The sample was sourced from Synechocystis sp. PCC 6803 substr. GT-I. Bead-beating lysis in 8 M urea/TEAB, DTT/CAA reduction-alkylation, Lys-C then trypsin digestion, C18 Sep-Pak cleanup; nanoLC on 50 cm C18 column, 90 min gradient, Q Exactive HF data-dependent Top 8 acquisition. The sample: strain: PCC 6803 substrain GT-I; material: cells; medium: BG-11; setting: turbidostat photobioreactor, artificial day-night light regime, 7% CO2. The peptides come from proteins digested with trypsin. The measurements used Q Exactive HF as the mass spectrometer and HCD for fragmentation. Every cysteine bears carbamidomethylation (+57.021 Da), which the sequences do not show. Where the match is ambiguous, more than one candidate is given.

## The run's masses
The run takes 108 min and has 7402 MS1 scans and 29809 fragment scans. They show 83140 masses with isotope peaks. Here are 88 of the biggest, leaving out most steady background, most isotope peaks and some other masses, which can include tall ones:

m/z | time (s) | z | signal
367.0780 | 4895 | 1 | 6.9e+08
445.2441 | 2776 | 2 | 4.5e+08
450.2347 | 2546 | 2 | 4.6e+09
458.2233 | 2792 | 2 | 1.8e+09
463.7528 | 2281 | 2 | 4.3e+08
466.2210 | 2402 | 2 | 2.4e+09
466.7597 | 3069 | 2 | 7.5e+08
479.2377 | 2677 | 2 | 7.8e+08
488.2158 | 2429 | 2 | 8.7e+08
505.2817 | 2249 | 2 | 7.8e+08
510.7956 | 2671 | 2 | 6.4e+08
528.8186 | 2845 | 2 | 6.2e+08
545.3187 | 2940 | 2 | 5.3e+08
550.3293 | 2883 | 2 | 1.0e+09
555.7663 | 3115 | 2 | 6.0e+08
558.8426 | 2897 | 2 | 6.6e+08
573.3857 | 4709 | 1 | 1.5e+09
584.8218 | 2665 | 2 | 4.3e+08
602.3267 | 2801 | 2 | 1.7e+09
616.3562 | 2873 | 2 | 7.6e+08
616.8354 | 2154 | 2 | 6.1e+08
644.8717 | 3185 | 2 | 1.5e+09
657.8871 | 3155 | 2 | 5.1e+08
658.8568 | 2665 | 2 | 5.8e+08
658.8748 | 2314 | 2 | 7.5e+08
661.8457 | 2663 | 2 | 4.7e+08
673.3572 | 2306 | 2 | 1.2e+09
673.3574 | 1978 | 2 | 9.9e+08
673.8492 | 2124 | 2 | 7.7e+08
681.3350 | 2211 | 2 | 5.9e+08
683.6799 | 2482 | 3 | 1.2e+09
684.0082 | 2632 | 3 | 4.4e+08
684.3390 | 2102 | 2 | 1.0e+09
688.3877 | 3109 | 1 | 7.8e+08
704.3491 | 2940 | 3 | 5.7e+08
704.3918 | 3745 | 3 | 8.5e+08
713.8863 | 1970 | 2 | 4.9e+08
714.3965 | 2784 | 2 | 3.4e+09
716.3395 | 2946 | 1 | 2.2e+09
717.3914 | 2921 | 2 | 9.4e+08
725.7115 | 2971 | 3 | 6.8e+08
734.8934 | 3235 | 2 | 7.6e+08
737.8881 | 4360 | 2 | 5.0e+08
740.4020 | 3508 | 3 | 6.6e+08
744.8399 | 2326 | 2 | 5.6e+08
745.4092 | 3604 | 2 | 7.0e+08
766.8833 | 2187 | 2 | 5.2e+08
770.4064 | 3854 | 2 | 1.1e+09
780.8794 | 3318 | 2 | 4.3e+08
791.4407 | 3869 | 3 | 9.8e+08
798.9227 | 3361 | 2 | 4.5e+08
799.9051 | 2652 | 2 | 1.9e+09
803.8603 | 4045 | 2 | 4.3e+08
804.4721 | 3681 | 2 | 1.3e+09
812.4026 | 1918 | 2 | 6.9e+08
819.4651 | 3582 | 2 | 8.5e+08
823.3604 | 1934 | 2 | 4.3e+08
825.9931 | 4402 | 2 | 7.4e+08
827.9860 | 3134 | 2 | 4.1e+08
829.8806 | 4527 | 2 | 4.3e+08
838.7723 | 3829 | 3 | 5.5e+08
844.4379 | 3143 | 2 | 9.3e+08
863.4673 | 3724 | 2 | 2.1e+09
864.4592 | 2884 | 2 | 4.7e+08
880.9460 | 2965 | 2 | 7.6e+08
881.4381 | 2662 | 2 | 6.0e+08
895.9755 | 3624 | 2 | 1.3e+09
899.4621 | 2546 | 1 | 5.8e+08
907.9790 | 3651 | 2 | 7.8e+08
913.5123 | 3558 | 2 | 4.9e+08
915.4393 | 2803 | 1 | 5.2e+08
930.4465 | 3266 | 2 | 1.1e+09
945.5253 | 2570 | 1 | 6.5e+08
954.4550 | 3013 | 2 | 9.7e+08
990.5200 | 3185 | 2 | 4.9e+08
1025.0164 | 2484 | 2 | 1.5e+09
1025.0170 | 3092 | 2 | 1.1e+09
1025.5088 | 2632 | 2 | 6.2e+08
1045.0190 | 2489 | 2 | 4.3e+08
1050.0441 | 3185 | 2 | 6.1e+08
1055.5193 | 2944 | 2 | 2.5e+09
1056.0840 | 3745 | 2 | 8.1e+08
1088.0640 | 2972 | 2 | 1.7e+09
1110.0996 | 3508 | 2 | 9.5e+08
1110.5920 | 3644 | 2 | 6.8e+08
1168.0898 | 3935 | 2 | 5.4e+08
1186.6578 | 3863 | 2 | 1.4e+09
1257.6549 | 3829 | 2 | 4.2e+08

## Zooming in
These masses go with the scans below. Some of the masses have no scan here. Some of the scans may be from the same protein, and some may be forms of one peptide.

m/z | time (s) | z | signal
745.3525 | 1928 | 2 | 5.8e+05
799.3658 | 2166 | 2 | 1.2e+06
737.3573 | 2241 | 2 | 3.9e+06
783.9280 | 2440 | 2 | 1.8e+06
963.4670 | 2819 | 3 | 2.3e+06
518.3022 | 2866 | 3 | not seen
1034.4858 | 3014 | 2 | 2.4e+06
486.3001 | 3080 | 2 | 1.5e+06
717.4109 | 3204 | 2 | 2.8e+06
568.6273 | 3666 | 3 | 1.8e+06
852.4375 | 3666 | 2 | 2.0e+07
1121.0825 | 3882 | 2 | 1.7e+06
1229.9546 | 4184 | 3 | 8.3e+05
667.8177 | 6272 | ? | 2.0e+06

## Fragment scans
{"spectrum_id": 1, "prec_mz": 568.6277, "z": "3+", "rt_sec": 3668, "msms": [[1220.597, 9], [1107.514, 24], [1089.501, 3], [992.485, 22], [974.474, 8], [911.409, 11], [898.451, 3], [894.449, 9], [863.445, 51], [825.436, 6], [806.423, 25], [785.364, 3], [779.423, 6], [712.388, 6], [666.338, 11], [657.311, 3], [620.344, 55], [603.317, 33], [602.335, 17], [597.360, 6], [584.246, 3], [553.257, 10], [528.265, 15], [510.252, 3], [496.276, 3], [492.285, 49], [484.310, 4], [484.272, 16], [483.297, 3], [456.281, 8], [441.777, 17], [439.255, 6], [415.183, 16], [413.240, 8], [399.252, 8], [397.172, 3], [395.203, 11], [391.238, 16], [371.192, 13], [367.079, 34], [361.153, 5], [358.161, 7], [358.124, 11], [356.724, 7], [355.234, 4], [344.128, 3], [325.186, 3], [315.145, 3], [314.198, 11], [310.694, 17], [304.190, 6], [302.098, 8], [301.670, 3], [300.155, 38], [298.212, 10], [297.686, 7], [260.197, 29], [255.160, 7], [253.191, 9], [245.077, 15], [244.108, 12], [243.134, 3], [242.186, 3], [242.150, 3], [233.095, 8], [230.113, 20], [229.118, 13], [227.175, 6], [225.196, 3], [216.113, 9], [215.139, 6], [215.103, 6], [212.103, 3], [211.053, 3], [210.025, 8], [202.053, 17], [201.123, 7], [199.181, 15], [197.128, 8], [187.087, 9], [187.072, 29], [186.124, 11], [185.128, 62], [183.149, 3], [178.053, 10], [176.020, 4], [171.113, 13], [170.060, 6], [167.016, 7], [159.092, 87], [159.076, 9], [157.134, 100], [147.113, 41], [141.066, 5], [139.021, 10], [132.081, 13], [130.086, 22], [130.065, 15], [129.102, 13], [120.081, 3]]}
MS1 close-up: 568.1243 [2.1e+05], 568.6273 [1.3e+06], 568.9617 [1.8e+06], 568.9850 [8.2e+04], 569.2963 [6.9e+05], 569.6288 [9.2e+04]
Proposed peptides:
- ALIGELDEGWQTMLK | 0.99
Protein: Probable thylakoid lumen protein sll0997 (sll0997, P73126)
Peak identities: y1 147.113, y2 260.197, y3 391.238, y4 492.285, y5 620.344, y6 806.423, y7 863.445, y8 992.485, y9 1107.514, y10 1220.597, b2 185.128, b3 298.212, b4 355.234, b5 484.272, b6 597.360, b7 712.388, b9 898.451, y1-18 129.102, y1-17 130.086, y2-18 242.186, y5-18 602.335, y5-17 603.317, y5-18^2+ 301.670, y6-17^2+ 395.203, y8-18 974.474, y9-18 1089.501, a2 157.134, a5 456.281, int GE-28 159.076, int IG 171.113, int GE 187.072, int LI-28 199.181, int LD-28 201.123, int QT-18 212.103, int EL-28 215.139, int GW-28 216.113, int LI 227.175, int LD 229.118, int QT 230.113, int TM 233.095, int EL 243.134, int GW 244.108, int DE 245.077, int IGE 300.155, int DEG 302.098, int WQ 315.145, int ELD 358.161, int QTM 361.153, int LIGE 413.240, int GELD 415.183, immonium W 159.092

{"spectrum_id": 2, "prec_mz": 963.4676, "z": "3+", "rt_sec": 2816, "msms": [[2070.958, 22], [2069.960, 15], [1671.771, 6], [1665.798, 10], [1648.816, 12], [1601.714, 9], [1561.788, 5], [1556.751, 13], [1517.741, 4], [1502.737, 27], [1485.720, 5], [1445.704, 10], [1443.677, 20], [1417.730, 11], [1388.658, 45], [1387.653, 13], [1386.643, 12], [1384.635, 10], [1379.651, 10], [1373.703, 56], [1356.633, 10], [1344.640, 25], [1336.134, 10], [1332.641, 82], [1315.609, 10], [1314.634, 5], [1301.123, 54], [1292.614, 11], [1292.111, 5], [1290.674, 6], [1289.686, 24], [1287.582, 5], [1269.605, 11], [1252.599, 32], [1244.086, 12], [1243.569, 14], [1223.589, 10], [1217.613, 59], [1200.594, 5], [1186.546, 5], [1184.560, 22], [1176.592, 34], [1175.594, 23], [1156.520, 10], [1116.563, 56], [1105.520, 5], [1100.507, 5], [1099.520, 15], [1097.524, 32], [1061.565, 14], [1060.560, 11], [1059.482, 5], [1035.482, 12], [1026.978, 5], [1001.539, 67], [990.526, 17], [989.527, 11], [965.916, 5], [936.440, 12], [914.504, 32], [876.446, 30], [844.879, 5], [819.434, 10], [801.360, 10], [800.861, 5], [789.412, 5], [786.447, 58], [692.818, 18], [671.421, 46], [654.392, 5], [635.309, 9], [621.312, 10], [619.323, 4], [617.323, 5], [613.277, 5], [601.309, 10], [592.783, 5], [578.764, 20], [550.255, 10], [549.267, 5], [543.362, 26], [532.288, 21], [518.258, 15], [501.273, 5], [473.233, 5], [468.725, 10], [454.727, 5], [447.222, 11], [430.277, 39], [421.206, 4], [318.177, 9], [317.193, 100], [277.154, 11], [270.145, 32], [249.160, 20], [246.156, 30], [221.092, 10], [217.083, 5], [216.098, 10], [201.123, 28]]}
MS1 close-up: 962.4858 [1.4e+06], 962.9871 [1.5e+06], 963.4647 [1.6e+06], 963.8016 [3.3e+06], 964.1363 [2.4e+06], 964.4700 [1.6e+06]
Proposed peptides:
- ISSPPVTHPCFYGIDTDSQDQLIAAR | 0.99
Protein: Amidophosphoribosyltransferase (purF, Q55621)
Peak identities: y2 246.156, y3 317.193, y4 430.277, y5 543.362, y6 671.421, y7 786.447, y8 914.504, y9 1001.539, y9^2+ 501.273, y10 1116.563, y11 1217.613, y12 1332.641, y14 1502.737, y15 1665.798, y18 2069.960, y18^2+ 1035.482, y22^2+ 1252.599, y23^2+ 1301.123, y24^2+ 1344.640, b2 201.123, b8 819.434, b11 1223.589, b12 1386.643, b13 1443.677, b14 1556.751, b15 1671.771, y6-17 654.392, y11-17 1200.594, y12-18 1314.634, y12-17 1315.609, y14-17 1485.720, y18-17^2+ 1026.978, y22-17^2+ 1244.086, y23-18^2+ 1292.111, y23-17^2+ 1292.614, y24-17^2+ 1336.134, y25-17^2+ 1379.651, b3-18 270.145, int SQ 216.098, int DT 217.083, int YG 221.092, int PPVTH 532.288, b12 iso1 1387.653, y18 iso1 2070.958

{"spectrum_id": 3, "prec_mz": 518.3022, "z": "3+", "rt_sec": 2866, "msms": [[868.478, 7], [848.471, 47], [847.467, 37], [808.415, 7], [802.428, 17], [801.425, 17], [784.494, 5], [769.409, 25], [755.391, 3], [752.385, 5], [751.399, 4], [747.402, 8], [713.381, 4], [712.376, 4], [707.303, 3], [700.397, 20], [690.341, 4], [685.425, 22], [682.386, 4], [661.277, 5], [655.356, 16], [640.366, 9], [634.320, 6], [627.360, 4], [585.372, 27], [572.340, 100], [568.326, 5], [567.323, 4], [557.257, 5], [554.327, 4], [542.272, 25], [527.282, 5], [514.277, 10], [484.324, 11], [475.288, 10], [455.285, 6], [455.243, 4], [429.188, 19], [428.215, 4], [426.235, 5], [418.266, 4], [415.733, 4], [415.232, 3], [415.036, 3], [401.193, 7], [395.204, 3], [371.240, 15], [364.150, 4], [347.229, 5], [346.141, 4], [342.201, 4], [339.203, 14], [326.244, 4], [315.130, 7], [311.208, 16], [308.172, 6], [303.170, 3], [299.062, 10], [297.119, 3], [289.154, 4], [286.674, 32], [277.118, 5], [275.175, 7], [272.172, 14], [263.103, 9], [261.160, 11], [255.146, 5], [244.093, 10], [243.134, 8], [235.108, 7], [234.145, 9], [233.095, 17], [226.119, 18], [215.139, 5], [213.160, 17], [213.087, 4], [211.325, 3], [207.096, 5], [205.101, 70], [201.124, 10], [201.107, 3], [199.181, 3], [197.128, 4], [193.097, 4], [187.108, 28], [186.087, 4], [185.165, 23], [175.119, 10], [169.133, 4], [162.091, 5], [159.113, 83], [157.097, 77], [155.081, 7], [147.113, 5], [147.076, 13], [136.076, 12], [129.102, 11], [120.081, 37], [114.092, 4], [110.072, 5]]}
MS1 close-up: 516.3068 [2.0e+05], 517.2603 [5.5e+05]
Proposed peptides:
- LVLEGQEVLPGAISK | 0.99
Protein: Epimerase family protein slr1223 (slr1223, P73467)
Peak identities: y1 147.113, y2 234.145, y3 347.229, y4 418.266, y5 475.288, y6 572.340, y6^2+ 286.674, y7 685.425, y8 784.494, b2 213.160, b3 326.244, b4 455.285, b6 640.366, b7 769.409, b8 868.478, y1-18 129.102, y4-17^2+ 201.124, y6-18 554.327, b7-18 751.399, b7-17 752.385, a2 185.165, int PGA 226.119, int EGQ-18 297.119, int EGQ 315.130, int LPGA 339.203, int VLE 342.201, int PGAIS 426.235, int LEGQ 428.215

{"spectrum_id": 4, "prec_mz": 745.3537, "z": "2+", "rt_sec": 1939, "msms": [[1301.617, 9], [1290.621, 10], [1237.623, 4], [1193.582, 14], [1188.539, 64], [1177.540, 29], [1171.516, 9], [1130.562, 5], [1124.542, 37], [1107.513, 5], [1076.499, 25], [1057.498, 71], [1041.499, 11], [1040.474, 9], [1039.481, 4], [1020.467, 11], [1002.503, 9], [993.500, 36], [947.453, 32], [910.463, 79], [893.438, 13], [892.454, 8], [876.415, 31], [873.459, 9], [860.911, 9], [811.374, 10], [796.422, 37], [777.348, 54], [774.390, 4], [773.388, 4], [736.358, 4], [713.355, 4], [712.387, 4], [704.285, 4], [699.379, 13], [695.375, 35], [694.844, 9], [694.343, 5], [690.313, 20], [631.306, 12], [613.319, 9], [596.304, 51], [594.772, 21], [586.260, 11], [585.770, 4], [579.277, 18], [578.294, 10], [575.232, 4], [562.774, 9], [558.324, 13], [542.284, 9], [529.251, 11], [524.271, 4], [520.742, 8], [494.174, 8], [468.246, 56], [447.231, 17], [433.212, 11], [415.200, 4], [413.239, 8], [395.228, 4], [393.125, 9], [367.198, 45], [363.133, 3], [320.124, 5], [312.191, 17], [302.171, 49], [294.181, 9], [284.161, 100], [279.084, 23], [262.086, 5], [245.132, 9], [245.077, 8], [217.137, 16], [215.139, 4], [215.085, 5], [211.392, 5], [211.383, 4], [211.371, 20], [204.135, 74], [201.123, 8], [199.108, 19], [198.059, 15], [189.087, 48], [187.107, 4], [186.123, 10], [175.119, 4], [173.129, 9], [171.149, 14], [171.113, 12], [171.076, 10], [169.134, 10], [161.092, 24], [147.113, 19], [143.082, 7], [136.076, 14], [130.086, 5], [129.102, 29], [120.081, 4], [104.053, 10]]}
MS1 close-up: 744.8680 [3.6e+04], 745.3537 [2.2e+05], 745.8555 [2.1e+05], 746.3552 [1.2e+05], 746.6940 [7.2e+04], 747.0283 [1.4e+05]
Proposed peptides:
- TSIMM[Oxidation]NTVQTYGK | 0.99
Protein: Slr0607 protein (slr0607, P74754)
Peak identities: y1 147.113, y2 204.135, y3 367.198, y4 468.246, y5 596.304, y6 695.375, y7 796.422, y8 910.463, y9 1057.498, y9^2+ 529.251, y10 1188.539, y10^2+ 594.772, y11 1301.617, b2 189.087, b3 302.171, b4 433.212, y1-18 129.102, y1-17 130.086, y2-18 186.123, y2-17 187.107, y5-18 578.294, y5-17 579.277, y8-18 892.454, y8-17 893.438, y9-64 993.500, y9-18 1039.481, y9-17 1040.474, y9-17^2+ 520.742, y10-64 1124.542, y10-17 1171.516, y10-64^2+ 562.774, y10-18^2+ 585.770, y10-17^2+ 586.260, y11-64 1237.623, b2-18 171.076, b3-18 284.161, b4-18 415.200, a2 161.092, precursor-64^2+ 713.355, int SI-28 173.129, int SI 201.123, int IM-28 217.137, int IM 245.132, int M[Oxidation]N 262.086, int MM[Oxidation] 279.084, int M[Oxidation]NT 363.133, int MM[Oxidation]N 393.125, int MM[Oxidation]NT 494.174, immonium M 104.053, immonium Y 136.076

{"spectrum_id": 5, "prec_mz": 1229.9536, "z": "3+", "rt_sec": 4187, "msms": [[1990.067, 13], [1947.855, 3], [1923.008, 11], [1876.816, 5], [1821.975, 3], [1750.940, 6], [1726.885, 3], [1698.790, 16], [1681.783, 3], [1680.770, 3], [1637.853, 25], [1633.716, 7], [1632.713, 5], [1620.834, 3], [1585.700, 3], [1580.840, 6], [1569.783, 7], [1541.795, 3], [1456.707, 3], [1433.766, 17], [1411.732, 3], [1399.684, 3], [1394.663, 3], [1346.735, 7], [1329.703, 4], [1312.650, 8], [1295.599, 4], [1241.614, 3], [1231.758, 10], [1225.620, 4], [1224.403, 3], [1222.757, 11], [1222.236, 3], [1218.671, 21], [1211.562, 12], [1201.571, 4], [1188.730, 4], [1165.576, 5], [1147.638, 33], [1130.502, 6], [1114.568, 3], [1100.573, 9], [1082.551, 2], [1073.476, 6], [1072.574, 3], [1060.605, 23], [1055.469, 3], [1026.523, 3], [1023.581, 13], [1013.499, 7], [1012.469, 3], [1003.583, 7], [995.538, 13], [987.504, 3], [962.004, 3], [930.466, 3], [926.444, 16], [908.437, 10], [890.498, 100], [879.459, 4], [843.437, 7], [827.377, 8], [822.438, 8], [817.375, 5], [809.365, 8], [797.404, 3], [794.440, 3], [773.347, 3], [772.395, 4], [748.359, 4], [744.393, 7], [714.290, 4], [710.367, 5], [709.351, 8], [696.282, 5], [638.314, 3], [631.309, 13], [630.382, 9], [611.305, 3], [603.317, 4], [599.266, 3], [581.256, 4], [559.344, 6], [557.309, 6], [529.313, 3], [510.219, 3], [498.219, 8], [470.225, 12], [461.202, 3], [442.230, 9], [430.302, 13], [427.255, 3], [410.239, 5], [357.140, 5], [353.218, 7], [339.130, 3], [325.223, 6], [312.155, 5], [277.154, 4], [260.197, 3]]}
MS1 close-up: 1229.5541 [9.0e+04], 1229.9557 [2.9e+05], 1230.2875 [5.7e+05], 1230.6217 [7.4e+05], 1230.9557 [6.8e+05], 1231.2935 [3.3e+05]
Proposed peptides:
- ESPVDADLVM[Oxidation]GVPDSGIPAAIGFSQASGIPYAEGLIK | 0.99
Protein: Amidophosphoribosyltransferase (purF, Q55621)
Peak identities: y2 260.197, y4 430.302, y5 559.344, y6 630.382, y8 890.498, y9 1003.583, y10 1060.605, y11 1147.638, y12 1218.671, y13 1346.735, y14 1433.766, y15 1580.840, y16 1637.853, y17 1750.940, y18 1821.975, y20 1990.067, y20^2+ 995.538, b6 599.266, b7 714.290, b8 827.377, b9 926.444, b10 1073.476, b11 1130.502, b16 1585.700, b17 1698.790, y13-17 1329.703, y16-17 1620.834, b5-18 510.219, b6-18 581.256, b7-18 696.282, b8-18 809.365, b9-18 908.437, b10-18 1055.469, b12-64 1165.576, b12-18 1211.562, b17-18 1680.770, int PVD 312.155, int IPAA 353.218, int PDSG 357.140, int PAAIG 410.239, int PYAE 461.202, int PDSGI 470.225, int PVDAD 498.219, int PAAIGF 557.309, int PVDADL 611.305, int PYAEGL 631.309, b17-18 iso1 1681.783

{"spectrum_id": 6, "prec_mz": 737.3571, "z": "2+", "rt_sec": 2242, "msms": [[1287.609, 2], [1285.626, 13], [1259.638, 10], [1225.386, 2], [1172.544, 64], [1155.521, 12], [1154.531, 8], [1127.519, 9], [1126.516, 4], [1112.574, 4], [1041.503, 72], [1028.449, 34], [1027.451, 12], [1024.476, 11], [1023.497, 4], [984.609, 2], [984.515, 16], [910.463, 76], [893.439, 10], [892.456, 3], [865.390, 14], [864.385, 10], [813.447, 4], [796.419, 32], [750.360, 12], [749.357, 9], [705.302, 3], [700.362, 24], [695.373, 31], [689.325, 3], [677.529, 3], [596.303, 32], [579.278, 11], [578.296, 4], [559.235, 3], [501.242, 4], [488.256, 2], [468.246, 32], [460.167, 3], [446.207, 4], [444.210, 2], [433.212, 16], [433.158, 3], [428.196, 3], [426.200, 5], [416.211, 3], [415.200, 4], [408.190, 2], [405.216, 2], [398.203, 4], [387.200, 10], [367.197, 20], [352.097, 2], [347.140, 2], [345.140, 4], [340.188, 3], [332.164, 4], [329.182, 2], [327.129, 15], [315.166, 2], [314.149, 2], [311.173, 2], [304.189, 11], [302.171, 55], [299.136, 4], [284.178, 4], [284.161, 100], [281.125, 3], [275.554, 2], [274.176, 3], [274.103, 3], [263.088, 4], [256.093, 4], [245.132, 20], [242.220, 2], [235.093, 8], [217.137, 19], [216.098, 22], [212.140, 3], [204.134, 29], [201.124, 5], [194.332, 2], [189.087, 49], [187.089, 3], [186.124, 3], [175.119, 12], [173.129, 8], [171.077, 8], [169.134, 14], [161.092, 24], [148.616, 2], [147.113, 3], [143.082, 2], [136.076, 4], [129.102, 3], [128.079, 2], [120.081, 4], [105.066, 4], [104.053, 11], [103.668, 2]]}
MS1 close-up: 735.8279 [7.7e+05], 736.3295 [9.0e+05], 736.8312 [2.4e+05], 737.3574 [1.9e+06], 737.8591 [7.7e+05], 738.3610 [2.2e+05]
Relative to scan 4, this peptide measures about 15.99 Da lighter. The peaks in common include that scan's y1, y2, y3, y4, y5, y6, y7 and y8. Shifted by that mass: scan 4's y9 to 1041.503, y10 to 1172.544, y11 to 1285.626.
Proposed peptides:
- TSIMMNTVQTYGK | 0.99
Protein: Slr0607 protein (slr0607, P74754)
Peak identities: y1 147.113, y2 204.134, y3 367.197, y4 468.246, y5 596.303, y6 695.373, y7 796.419, y8 910.463, y9 1041.503, y10 1172.544, y11 1285.626, b2 189.087, b3 302.171, b4 433.212, y1-18 129.102, y2-18 186.124, y5-18 578.296, y5-17 579.278, y8-18 892.456, y8-17 893.439, y9-18 1023.497, y9-17 1024.476, y10-18 1154.531, y10-17 1155.521, b2-18 171.077, b3-18 284.161, b4-18 415.200, a2 161.092, a3 274.176, a4 405.216, int SI-28 173.129, int SI 201.124, int NT 216.098, int IM-28 217.137, int MM-28 235.093, int IM 245.132, int MM 263.088, int TVQ-18 311.173, int NTV 315.166, int TVQ 329.182, int SIM 332.164, int MNT 347.140, int MNTV 446.207, immonium M 104.053, immonium Y 136.076
Probably mixed in: EGSAVYDTFNPDR (2+, m/z 735.83): y1 175.119, b3 274.103, b4 345.140, y3 387.200, b5 444.210, y4 501.242, y6 749.357, y7 864.385, y8 1027.451, y9 1126.516

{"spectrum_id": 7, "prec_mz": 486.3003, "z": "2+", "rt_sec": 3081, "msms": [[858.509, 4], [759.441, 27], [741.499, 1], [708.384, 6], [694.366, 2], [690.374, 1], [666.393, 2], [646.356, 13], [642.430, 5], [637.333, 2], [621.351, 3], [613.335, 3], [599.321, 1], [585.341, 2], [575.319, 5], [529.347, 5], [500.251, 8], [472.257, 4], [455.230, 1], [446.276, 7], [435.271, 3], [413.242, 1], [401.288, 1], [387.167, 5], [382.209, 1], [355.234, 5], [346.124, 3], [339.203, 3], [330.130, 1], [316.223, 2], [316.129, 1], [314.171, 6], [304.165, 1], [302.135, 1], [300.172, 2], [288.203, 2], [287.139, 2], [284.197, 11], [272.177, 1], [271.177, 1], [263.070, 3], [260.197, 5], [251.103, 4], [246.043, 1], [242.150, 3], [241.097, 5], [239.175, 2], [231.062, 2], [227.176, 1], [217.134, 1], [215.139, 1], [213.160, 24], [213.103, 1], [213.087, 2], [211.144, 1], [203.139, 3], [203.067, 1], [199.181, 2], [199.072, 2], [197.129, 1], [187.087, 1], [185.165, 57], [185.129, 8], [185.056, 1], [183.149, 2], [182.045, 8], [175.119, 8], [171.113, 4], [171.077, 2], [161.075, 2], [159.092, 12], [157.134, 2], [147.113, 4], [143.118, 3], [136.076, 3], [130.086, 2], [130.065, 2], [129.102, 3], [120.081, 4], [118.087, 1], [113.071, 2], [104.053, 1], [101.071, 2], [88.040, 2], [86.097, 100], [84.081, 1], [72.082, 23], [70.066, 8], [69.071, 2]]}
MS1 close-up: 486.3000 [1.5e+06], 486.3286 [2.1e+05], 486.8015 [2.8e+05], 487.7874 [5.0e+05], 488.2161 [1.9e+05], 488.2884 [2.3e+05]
Proposed peptides:
- IVIAEWLK | 0.99
Protein: Sll5048 protein (sll5048, Q6ZET2)
Peak identities: y1 147.113, y2 260.197, y3 446.276, y4 575.319, y5 646.356, y6 759.441, y7 858.509, b2 213.160, y1-18 129.102, y1-17 130.086, a2 185.165, int IA-28 157.134, int IA 185.129, int WL-28 272.177, int VIA 284.197, int WL 300.172, int IAE 314.171, int EW 316.129, int AEW 387.167, int VIAE 413.242, int IAEW 500.251, immonium V 72.082, immonium K-17 84.081, immonium L/I 86.097, immonium W 159.092

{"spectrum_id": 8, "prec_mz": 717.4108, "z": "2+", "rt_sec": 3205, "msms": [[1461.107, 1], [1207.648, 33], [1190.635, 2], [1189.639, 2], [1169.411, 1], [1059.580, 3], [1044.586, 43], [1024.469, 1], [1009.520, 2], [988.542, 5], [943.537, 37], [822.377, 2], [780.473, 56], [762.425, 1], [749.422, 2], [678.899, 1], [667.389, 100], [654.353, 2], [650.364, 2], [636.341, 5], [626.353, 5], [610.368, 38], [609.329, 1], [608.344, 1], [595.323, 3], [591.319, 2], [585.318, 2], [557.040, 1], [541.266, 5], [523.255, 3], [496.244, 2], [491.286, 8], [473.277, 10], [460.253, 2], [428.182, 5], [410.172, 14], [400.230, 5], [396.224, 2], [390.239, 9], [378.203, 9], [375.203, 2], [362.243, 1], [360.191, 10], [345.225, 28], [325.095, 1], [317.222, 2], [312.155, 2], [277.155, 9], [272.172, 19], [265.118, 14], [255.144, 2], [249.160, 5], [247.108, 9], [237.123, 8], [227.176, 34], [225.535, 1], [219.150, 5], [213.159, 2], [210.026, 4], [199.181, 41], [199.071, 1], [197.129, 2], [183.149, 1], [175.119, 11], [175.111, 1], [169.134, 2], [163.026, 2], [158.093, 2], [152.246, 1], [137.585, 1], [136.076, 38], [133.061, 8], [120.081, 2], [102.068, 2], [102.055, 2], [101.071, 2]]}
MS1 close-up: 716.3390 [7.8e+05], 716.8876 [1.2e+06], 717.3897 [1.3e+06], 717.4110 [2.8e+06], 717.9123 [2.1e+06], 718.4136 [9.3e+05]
Proposed peptides:
- LLYTYLGPLQPR | 0.99
Protein: Slr0689 protein (slr0689, P72961)
Peak identities: y1 175.119, y2 272.172, y3 400.230, y5 610.368, y6 667.389, y7 780.473, y8 943.537, y9 1044.586, y10 1207.648, b2 227.176, b3 390.239, b4 491.286, b5 654.353, y1-17 158.093, y2-17 255.144, y6-17 650.364, y10-18 1189.639, y10-18^2+ 595.323, b4-18 473.277, b5-18 636.341, b6-18 749.422, a2 199.181, a3 362.243, a5 626.353, int YT-28 237.123, int YT-18 247.108, int LY-28 249.160, int YT 265.118, int LY 277.155, int LYT-18 360.191, int LYT 378.203, int GPLQ 396.224, int YTY-18 410.172, int YTY 428.182, int LYTY 541.266, immonium Q 101.071, immonium Y 136.076, y10-18 iso1 1190.635

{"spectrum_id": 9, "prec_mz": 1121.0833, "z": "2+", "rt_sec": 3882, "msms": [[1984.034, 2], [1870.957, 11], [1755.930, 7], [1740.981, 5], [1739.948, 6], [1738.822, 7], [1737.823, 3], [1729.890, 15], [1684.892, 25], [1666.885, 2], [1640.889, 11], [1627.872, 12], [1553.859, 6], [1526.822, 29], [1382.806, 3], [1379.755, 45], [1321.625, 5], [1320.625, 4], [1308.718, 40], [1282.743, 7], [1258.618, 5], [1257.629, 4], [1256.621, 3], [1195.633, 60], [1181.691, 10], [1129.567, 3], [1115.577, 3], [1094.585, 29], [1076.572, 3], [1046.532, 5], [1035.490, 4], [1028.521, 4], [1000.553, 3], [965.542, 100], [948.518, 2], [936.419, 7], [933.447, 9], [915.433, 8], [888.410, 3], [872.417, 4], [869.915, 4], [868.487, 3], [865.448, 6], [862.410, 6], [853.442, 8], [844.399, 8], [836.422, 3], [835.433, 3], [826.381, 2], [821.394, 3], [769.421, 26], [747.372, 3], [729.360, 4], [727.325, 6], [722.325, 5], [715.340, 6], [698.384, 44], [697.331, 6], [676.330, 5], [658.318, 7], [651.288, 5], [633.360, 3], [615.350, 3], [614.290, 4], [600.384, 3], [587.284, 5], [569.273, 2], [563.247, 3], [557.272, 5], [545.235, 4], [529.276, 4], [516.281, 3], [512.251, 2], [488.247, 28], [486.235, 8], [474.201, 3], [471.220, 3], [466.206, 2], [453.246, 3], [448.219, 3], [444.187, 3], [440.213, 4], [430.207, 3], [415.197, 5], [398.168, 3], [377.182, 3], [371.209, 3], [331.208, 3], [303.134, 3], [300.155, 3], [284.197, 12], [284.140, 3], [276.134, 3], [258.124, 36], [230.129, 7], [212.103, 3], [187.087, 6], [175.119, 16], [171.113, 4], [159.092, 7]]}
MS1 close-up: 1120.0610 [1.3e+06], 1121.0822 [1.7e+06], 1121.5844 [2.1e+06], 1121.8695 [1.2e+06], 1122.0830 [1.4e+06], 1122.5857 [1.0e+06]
Proposed peptides:
- AWLDAGTFALTEPVAPLPTDR | 0.99
Protein: Slr0689 protein (slr0689, P72961)
Peak identities: y1 175.119, y4 488.247, y6 698.384, y7 769.421, y8 868.487, y9 965.542, y10 1094.585, y11 1195.633, y12 1308.718, y13 1379.755, y14 1526.822, y15 1627.872, y16 1684.892, y17 1755.930, y18 1870.957, y19 1984.034, b2 258.124, b3 371.209, b4 486.235, b5 557.272, b6 614.290, b7 715.340, b8 862.410, b9 933.447, b10 1046.532, y4-17 471.220, y9-17 948.518, y10-18 1076.572, y16-18 1666.885, b7-18 697.331, b8-18 844.399, b9-18 915.433, b10-18 1028.521, b11-18 1129.567, b12-18 1258.618, a2 230.129, a5 529.276, int VA 171.113, int LDA 300.155, int AGTF 377.182, int WLD 415.197, immonium W 159.092

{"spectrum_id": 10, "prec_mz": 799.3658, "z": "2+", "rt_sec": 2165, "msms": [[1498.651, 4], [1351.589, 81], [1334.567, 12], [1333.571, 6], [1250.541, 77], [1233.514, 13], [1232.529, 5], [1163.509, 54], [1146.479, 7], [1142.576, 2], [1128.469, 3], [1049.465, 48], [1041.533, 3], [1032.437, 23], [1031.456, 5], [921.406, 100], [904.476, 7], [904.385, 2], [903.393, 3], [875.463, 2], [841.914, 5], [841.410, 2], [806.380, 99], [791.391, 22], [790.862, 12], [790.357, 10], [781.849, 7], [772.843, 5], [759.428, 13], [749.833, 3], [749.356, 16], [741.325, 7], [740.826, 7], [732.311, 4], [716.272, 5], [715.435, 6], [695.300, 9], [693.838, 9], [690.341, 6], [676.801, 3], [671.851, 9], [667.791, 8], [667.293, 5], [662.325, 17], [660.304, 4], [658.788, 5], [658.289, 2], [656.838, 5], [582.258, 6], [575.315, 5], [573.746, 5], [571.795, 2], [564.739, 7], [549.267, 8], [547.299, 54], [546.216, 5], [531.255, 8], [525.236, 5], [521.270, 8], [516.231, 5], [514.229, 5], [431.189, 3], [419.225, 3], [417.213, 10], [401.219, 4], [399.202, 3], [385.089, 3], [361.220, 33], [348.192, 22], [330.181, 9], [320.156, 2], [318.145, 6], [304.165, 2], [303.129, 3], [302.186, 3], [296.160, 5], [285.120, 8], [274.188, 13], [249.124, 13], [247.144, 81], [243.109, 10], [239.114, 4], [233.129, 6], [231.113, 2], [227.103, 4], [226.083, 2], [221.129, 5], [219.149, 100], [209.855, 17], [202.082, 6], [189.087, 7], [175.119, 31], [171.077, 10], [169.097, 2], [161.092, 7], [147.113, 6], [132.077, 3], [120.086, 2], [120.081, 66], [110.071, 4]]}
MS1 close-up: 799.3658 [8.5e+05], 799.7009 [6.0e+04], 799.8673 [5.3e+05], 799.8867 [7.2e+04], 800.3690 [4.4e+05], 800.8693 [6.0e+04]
Proposed peptides:
- VFTSNQN[Deamidated]GSDWSVR | 0.99
Protein: Probable thylakoid lumen protein sll0997 (sll0997, P73126)
Peak identities: y1 175.119, y2 274.188, y3 361.220, y4 547.299, y5 662.325, y6 749.356, y7 806.380, y8 921.406, y9 1049.465, y9^2+ 525.236, y10 1163.509, y10^2+ 582.258, y11 1250.541, y12 1351.589, y13 1498.651, y13^2+ 749.833, b2 247.144, b3 348.192, b5 549.267, y8-18 903.393, y8-17 904.385, y9-18 1031.456, y9-17 1032.437, y9-18^2+ 516.231, y10-17 1146.479, y10-17^2+ 573.746, y11-18 1232.529, y11-17 1233.514, y12-18 1333.571, y12-17 1334.567, y12-18^2+ 667.293, y12-17^2+ 667.791, y13-18^2+ 740.826, y13-17^2+ 741.325, b3-18 330.181, b4-18 417.213, b5-18 531.255, b6-17 660.304, a2 219.149, a5 521.270, precursor-18^2+ 790.357, int TS-28 161.092, int TS-18 171.077, int TS 189.087, int SN 202.082, int FT-28 221.129, int FT-18 231.113, int NQ 243.109, int FT 249.124, int TSN-18 285.120, int TSN 303.129, int TSNQ 431.189, immonium F 120.081, precursor-18^2+ iso1 790.862

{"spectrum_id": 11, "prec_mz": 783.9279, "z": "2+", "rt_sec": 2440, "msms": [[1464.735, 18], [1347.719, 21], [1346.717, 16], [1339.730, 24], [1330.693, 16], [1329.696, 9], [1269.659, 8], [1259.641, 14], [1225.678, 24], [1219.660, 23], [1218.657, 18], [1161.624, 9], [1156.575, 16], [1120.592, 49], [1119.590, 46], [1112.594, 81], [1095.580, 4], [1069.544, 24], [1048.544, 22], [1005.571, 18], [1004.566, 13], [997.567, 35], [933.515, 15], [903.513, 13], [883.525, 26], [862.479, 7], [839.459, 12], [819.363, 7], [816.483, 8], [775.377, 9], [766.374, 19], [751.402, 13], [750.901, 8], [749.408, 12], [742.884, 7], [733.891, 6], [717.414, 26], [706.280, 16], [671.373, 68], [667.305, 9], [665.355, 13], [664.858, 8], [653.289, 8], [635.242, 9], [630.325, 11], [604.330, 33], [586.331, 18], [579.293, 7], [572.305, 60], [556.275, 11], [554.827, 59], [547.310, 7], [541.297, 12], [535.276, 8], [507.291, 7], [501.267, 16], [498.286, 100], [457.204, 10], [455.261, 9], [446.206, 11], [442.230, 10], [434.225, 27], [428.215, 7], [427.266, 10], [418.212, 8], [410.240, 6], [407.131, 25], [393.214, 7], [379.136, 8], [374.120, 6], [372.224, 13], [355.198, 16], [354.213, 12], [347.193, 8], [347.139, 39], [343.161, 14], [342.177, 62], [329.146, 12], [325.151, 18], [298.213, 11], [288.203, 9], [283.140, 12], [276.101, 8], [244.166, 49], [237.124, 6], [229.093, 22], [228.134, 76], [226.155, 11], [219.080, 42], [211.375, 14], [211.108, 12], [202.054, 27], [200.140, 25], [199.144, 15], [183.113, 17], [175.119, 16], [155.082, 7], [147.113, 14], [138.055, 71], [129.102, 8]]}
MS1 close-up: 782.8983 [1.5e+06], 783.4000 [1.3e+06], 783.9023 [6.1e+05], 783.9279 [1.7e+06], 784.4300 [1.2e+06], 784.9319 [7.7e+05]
Proposed peptides:
- INNLDNVIVAEQPK | 0.99
Protein: 2-C-methyl-D-erythritol 2,4-cyclodiphosphate synthase (ispF, P73426)
Peak identities: y1 147.113, y2 244.166, y3 372.224, y4 501.267, y5 572.305, y6 671.373, y8 883.525, y9 997.567, y10 1112.594, y11 1225.678, y12 1339.730, b2 228.134, b3 342.177, b4 455.261, y1-18 129.102, y2-18 226.155, y3-18 354.213, y3-17 355.198, b2-17 211.108, b3-17 325.151, b6-17 667.305, b7-17 766.374, a2 200.140, a4 427.266, int DNV 329.146, int NLD 343.161, int VAEQ 428.215, int LDNV 442.230, int NNLD 457.204
Probably mixed in: AM[Oxidation]QVDTSVLGLSAEK (2+, m/z 782.90): b2 219.080, b3 347.139, y3 347.193, y4 434.225, b4 446.206, y5 547.310, y6 604.330, y7 717.414, y8 816.483, y9 903.513, y10 1004.566, y11 1119.590, y12 1218.657, y13 1346.717

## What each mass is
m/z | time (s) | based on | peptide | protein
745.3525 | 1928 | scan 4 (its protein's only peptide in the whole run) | TSIMM[Oxidation]NTVQTYGK | Slr0607 protein (P74754) (rests on one peptide)
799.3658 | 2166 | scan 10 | VFTSNQN[Deamidated]GSDWSVR | sll0997
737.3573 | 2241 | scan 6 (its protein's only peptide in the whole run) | TSIMMNTVQTYGK | Slr0607 protein (P74754) (rests on one peptide)
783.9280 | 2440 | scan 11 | INNLDNVIVAEQPK | ispF
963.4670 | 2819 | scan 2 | ISSPPVTHPCFYGIDTDSQDQLIAAR | purF
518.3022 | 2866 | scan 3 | LVLEGQEVLPGAISK | slr1223
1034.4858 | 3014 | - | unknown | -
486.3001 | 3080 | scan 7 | IVIAEWLK | Sll5048 protein (Q6ZET2)
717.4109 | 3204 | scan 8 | LLYTYLGPLQPR | Slr0689 protein (P72961)
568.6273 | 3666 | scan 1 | ALIGELDEGWQTMLK | sll0997
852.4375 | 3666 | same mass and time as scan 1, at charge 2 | ALIGELDEGWQTMLK | sll0997
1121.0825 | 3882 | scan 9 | AWLDAGTFALTEPVAPLPTDR | Slr0689 protein (P72961)
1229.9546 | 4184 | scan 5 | ESPVDADLVM[Oxidation]GVPDSGIPAAIGFSQASGIPYAEGLIK | purF
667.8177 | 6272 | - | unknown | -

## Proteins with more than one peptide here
- Scans 1 and 10: 2 peptides of Probable thylakoid lumen protein sll0997 (sll0997, P73126). These scans cover residues 156-169 and 269-283 of its 339 residues.
- Scans 2 and 5: 2 peptides of Amidophosphoribosyltransferase (purF, Q55621). These scans cover residues 303-339 and 407-432 of its 495 residues.
- Scans 8 and 9: 2 peptides of Slr0689 protein (slr0689, P72961). These scans cover residues 180-191 and 365-385 of its 398 residues.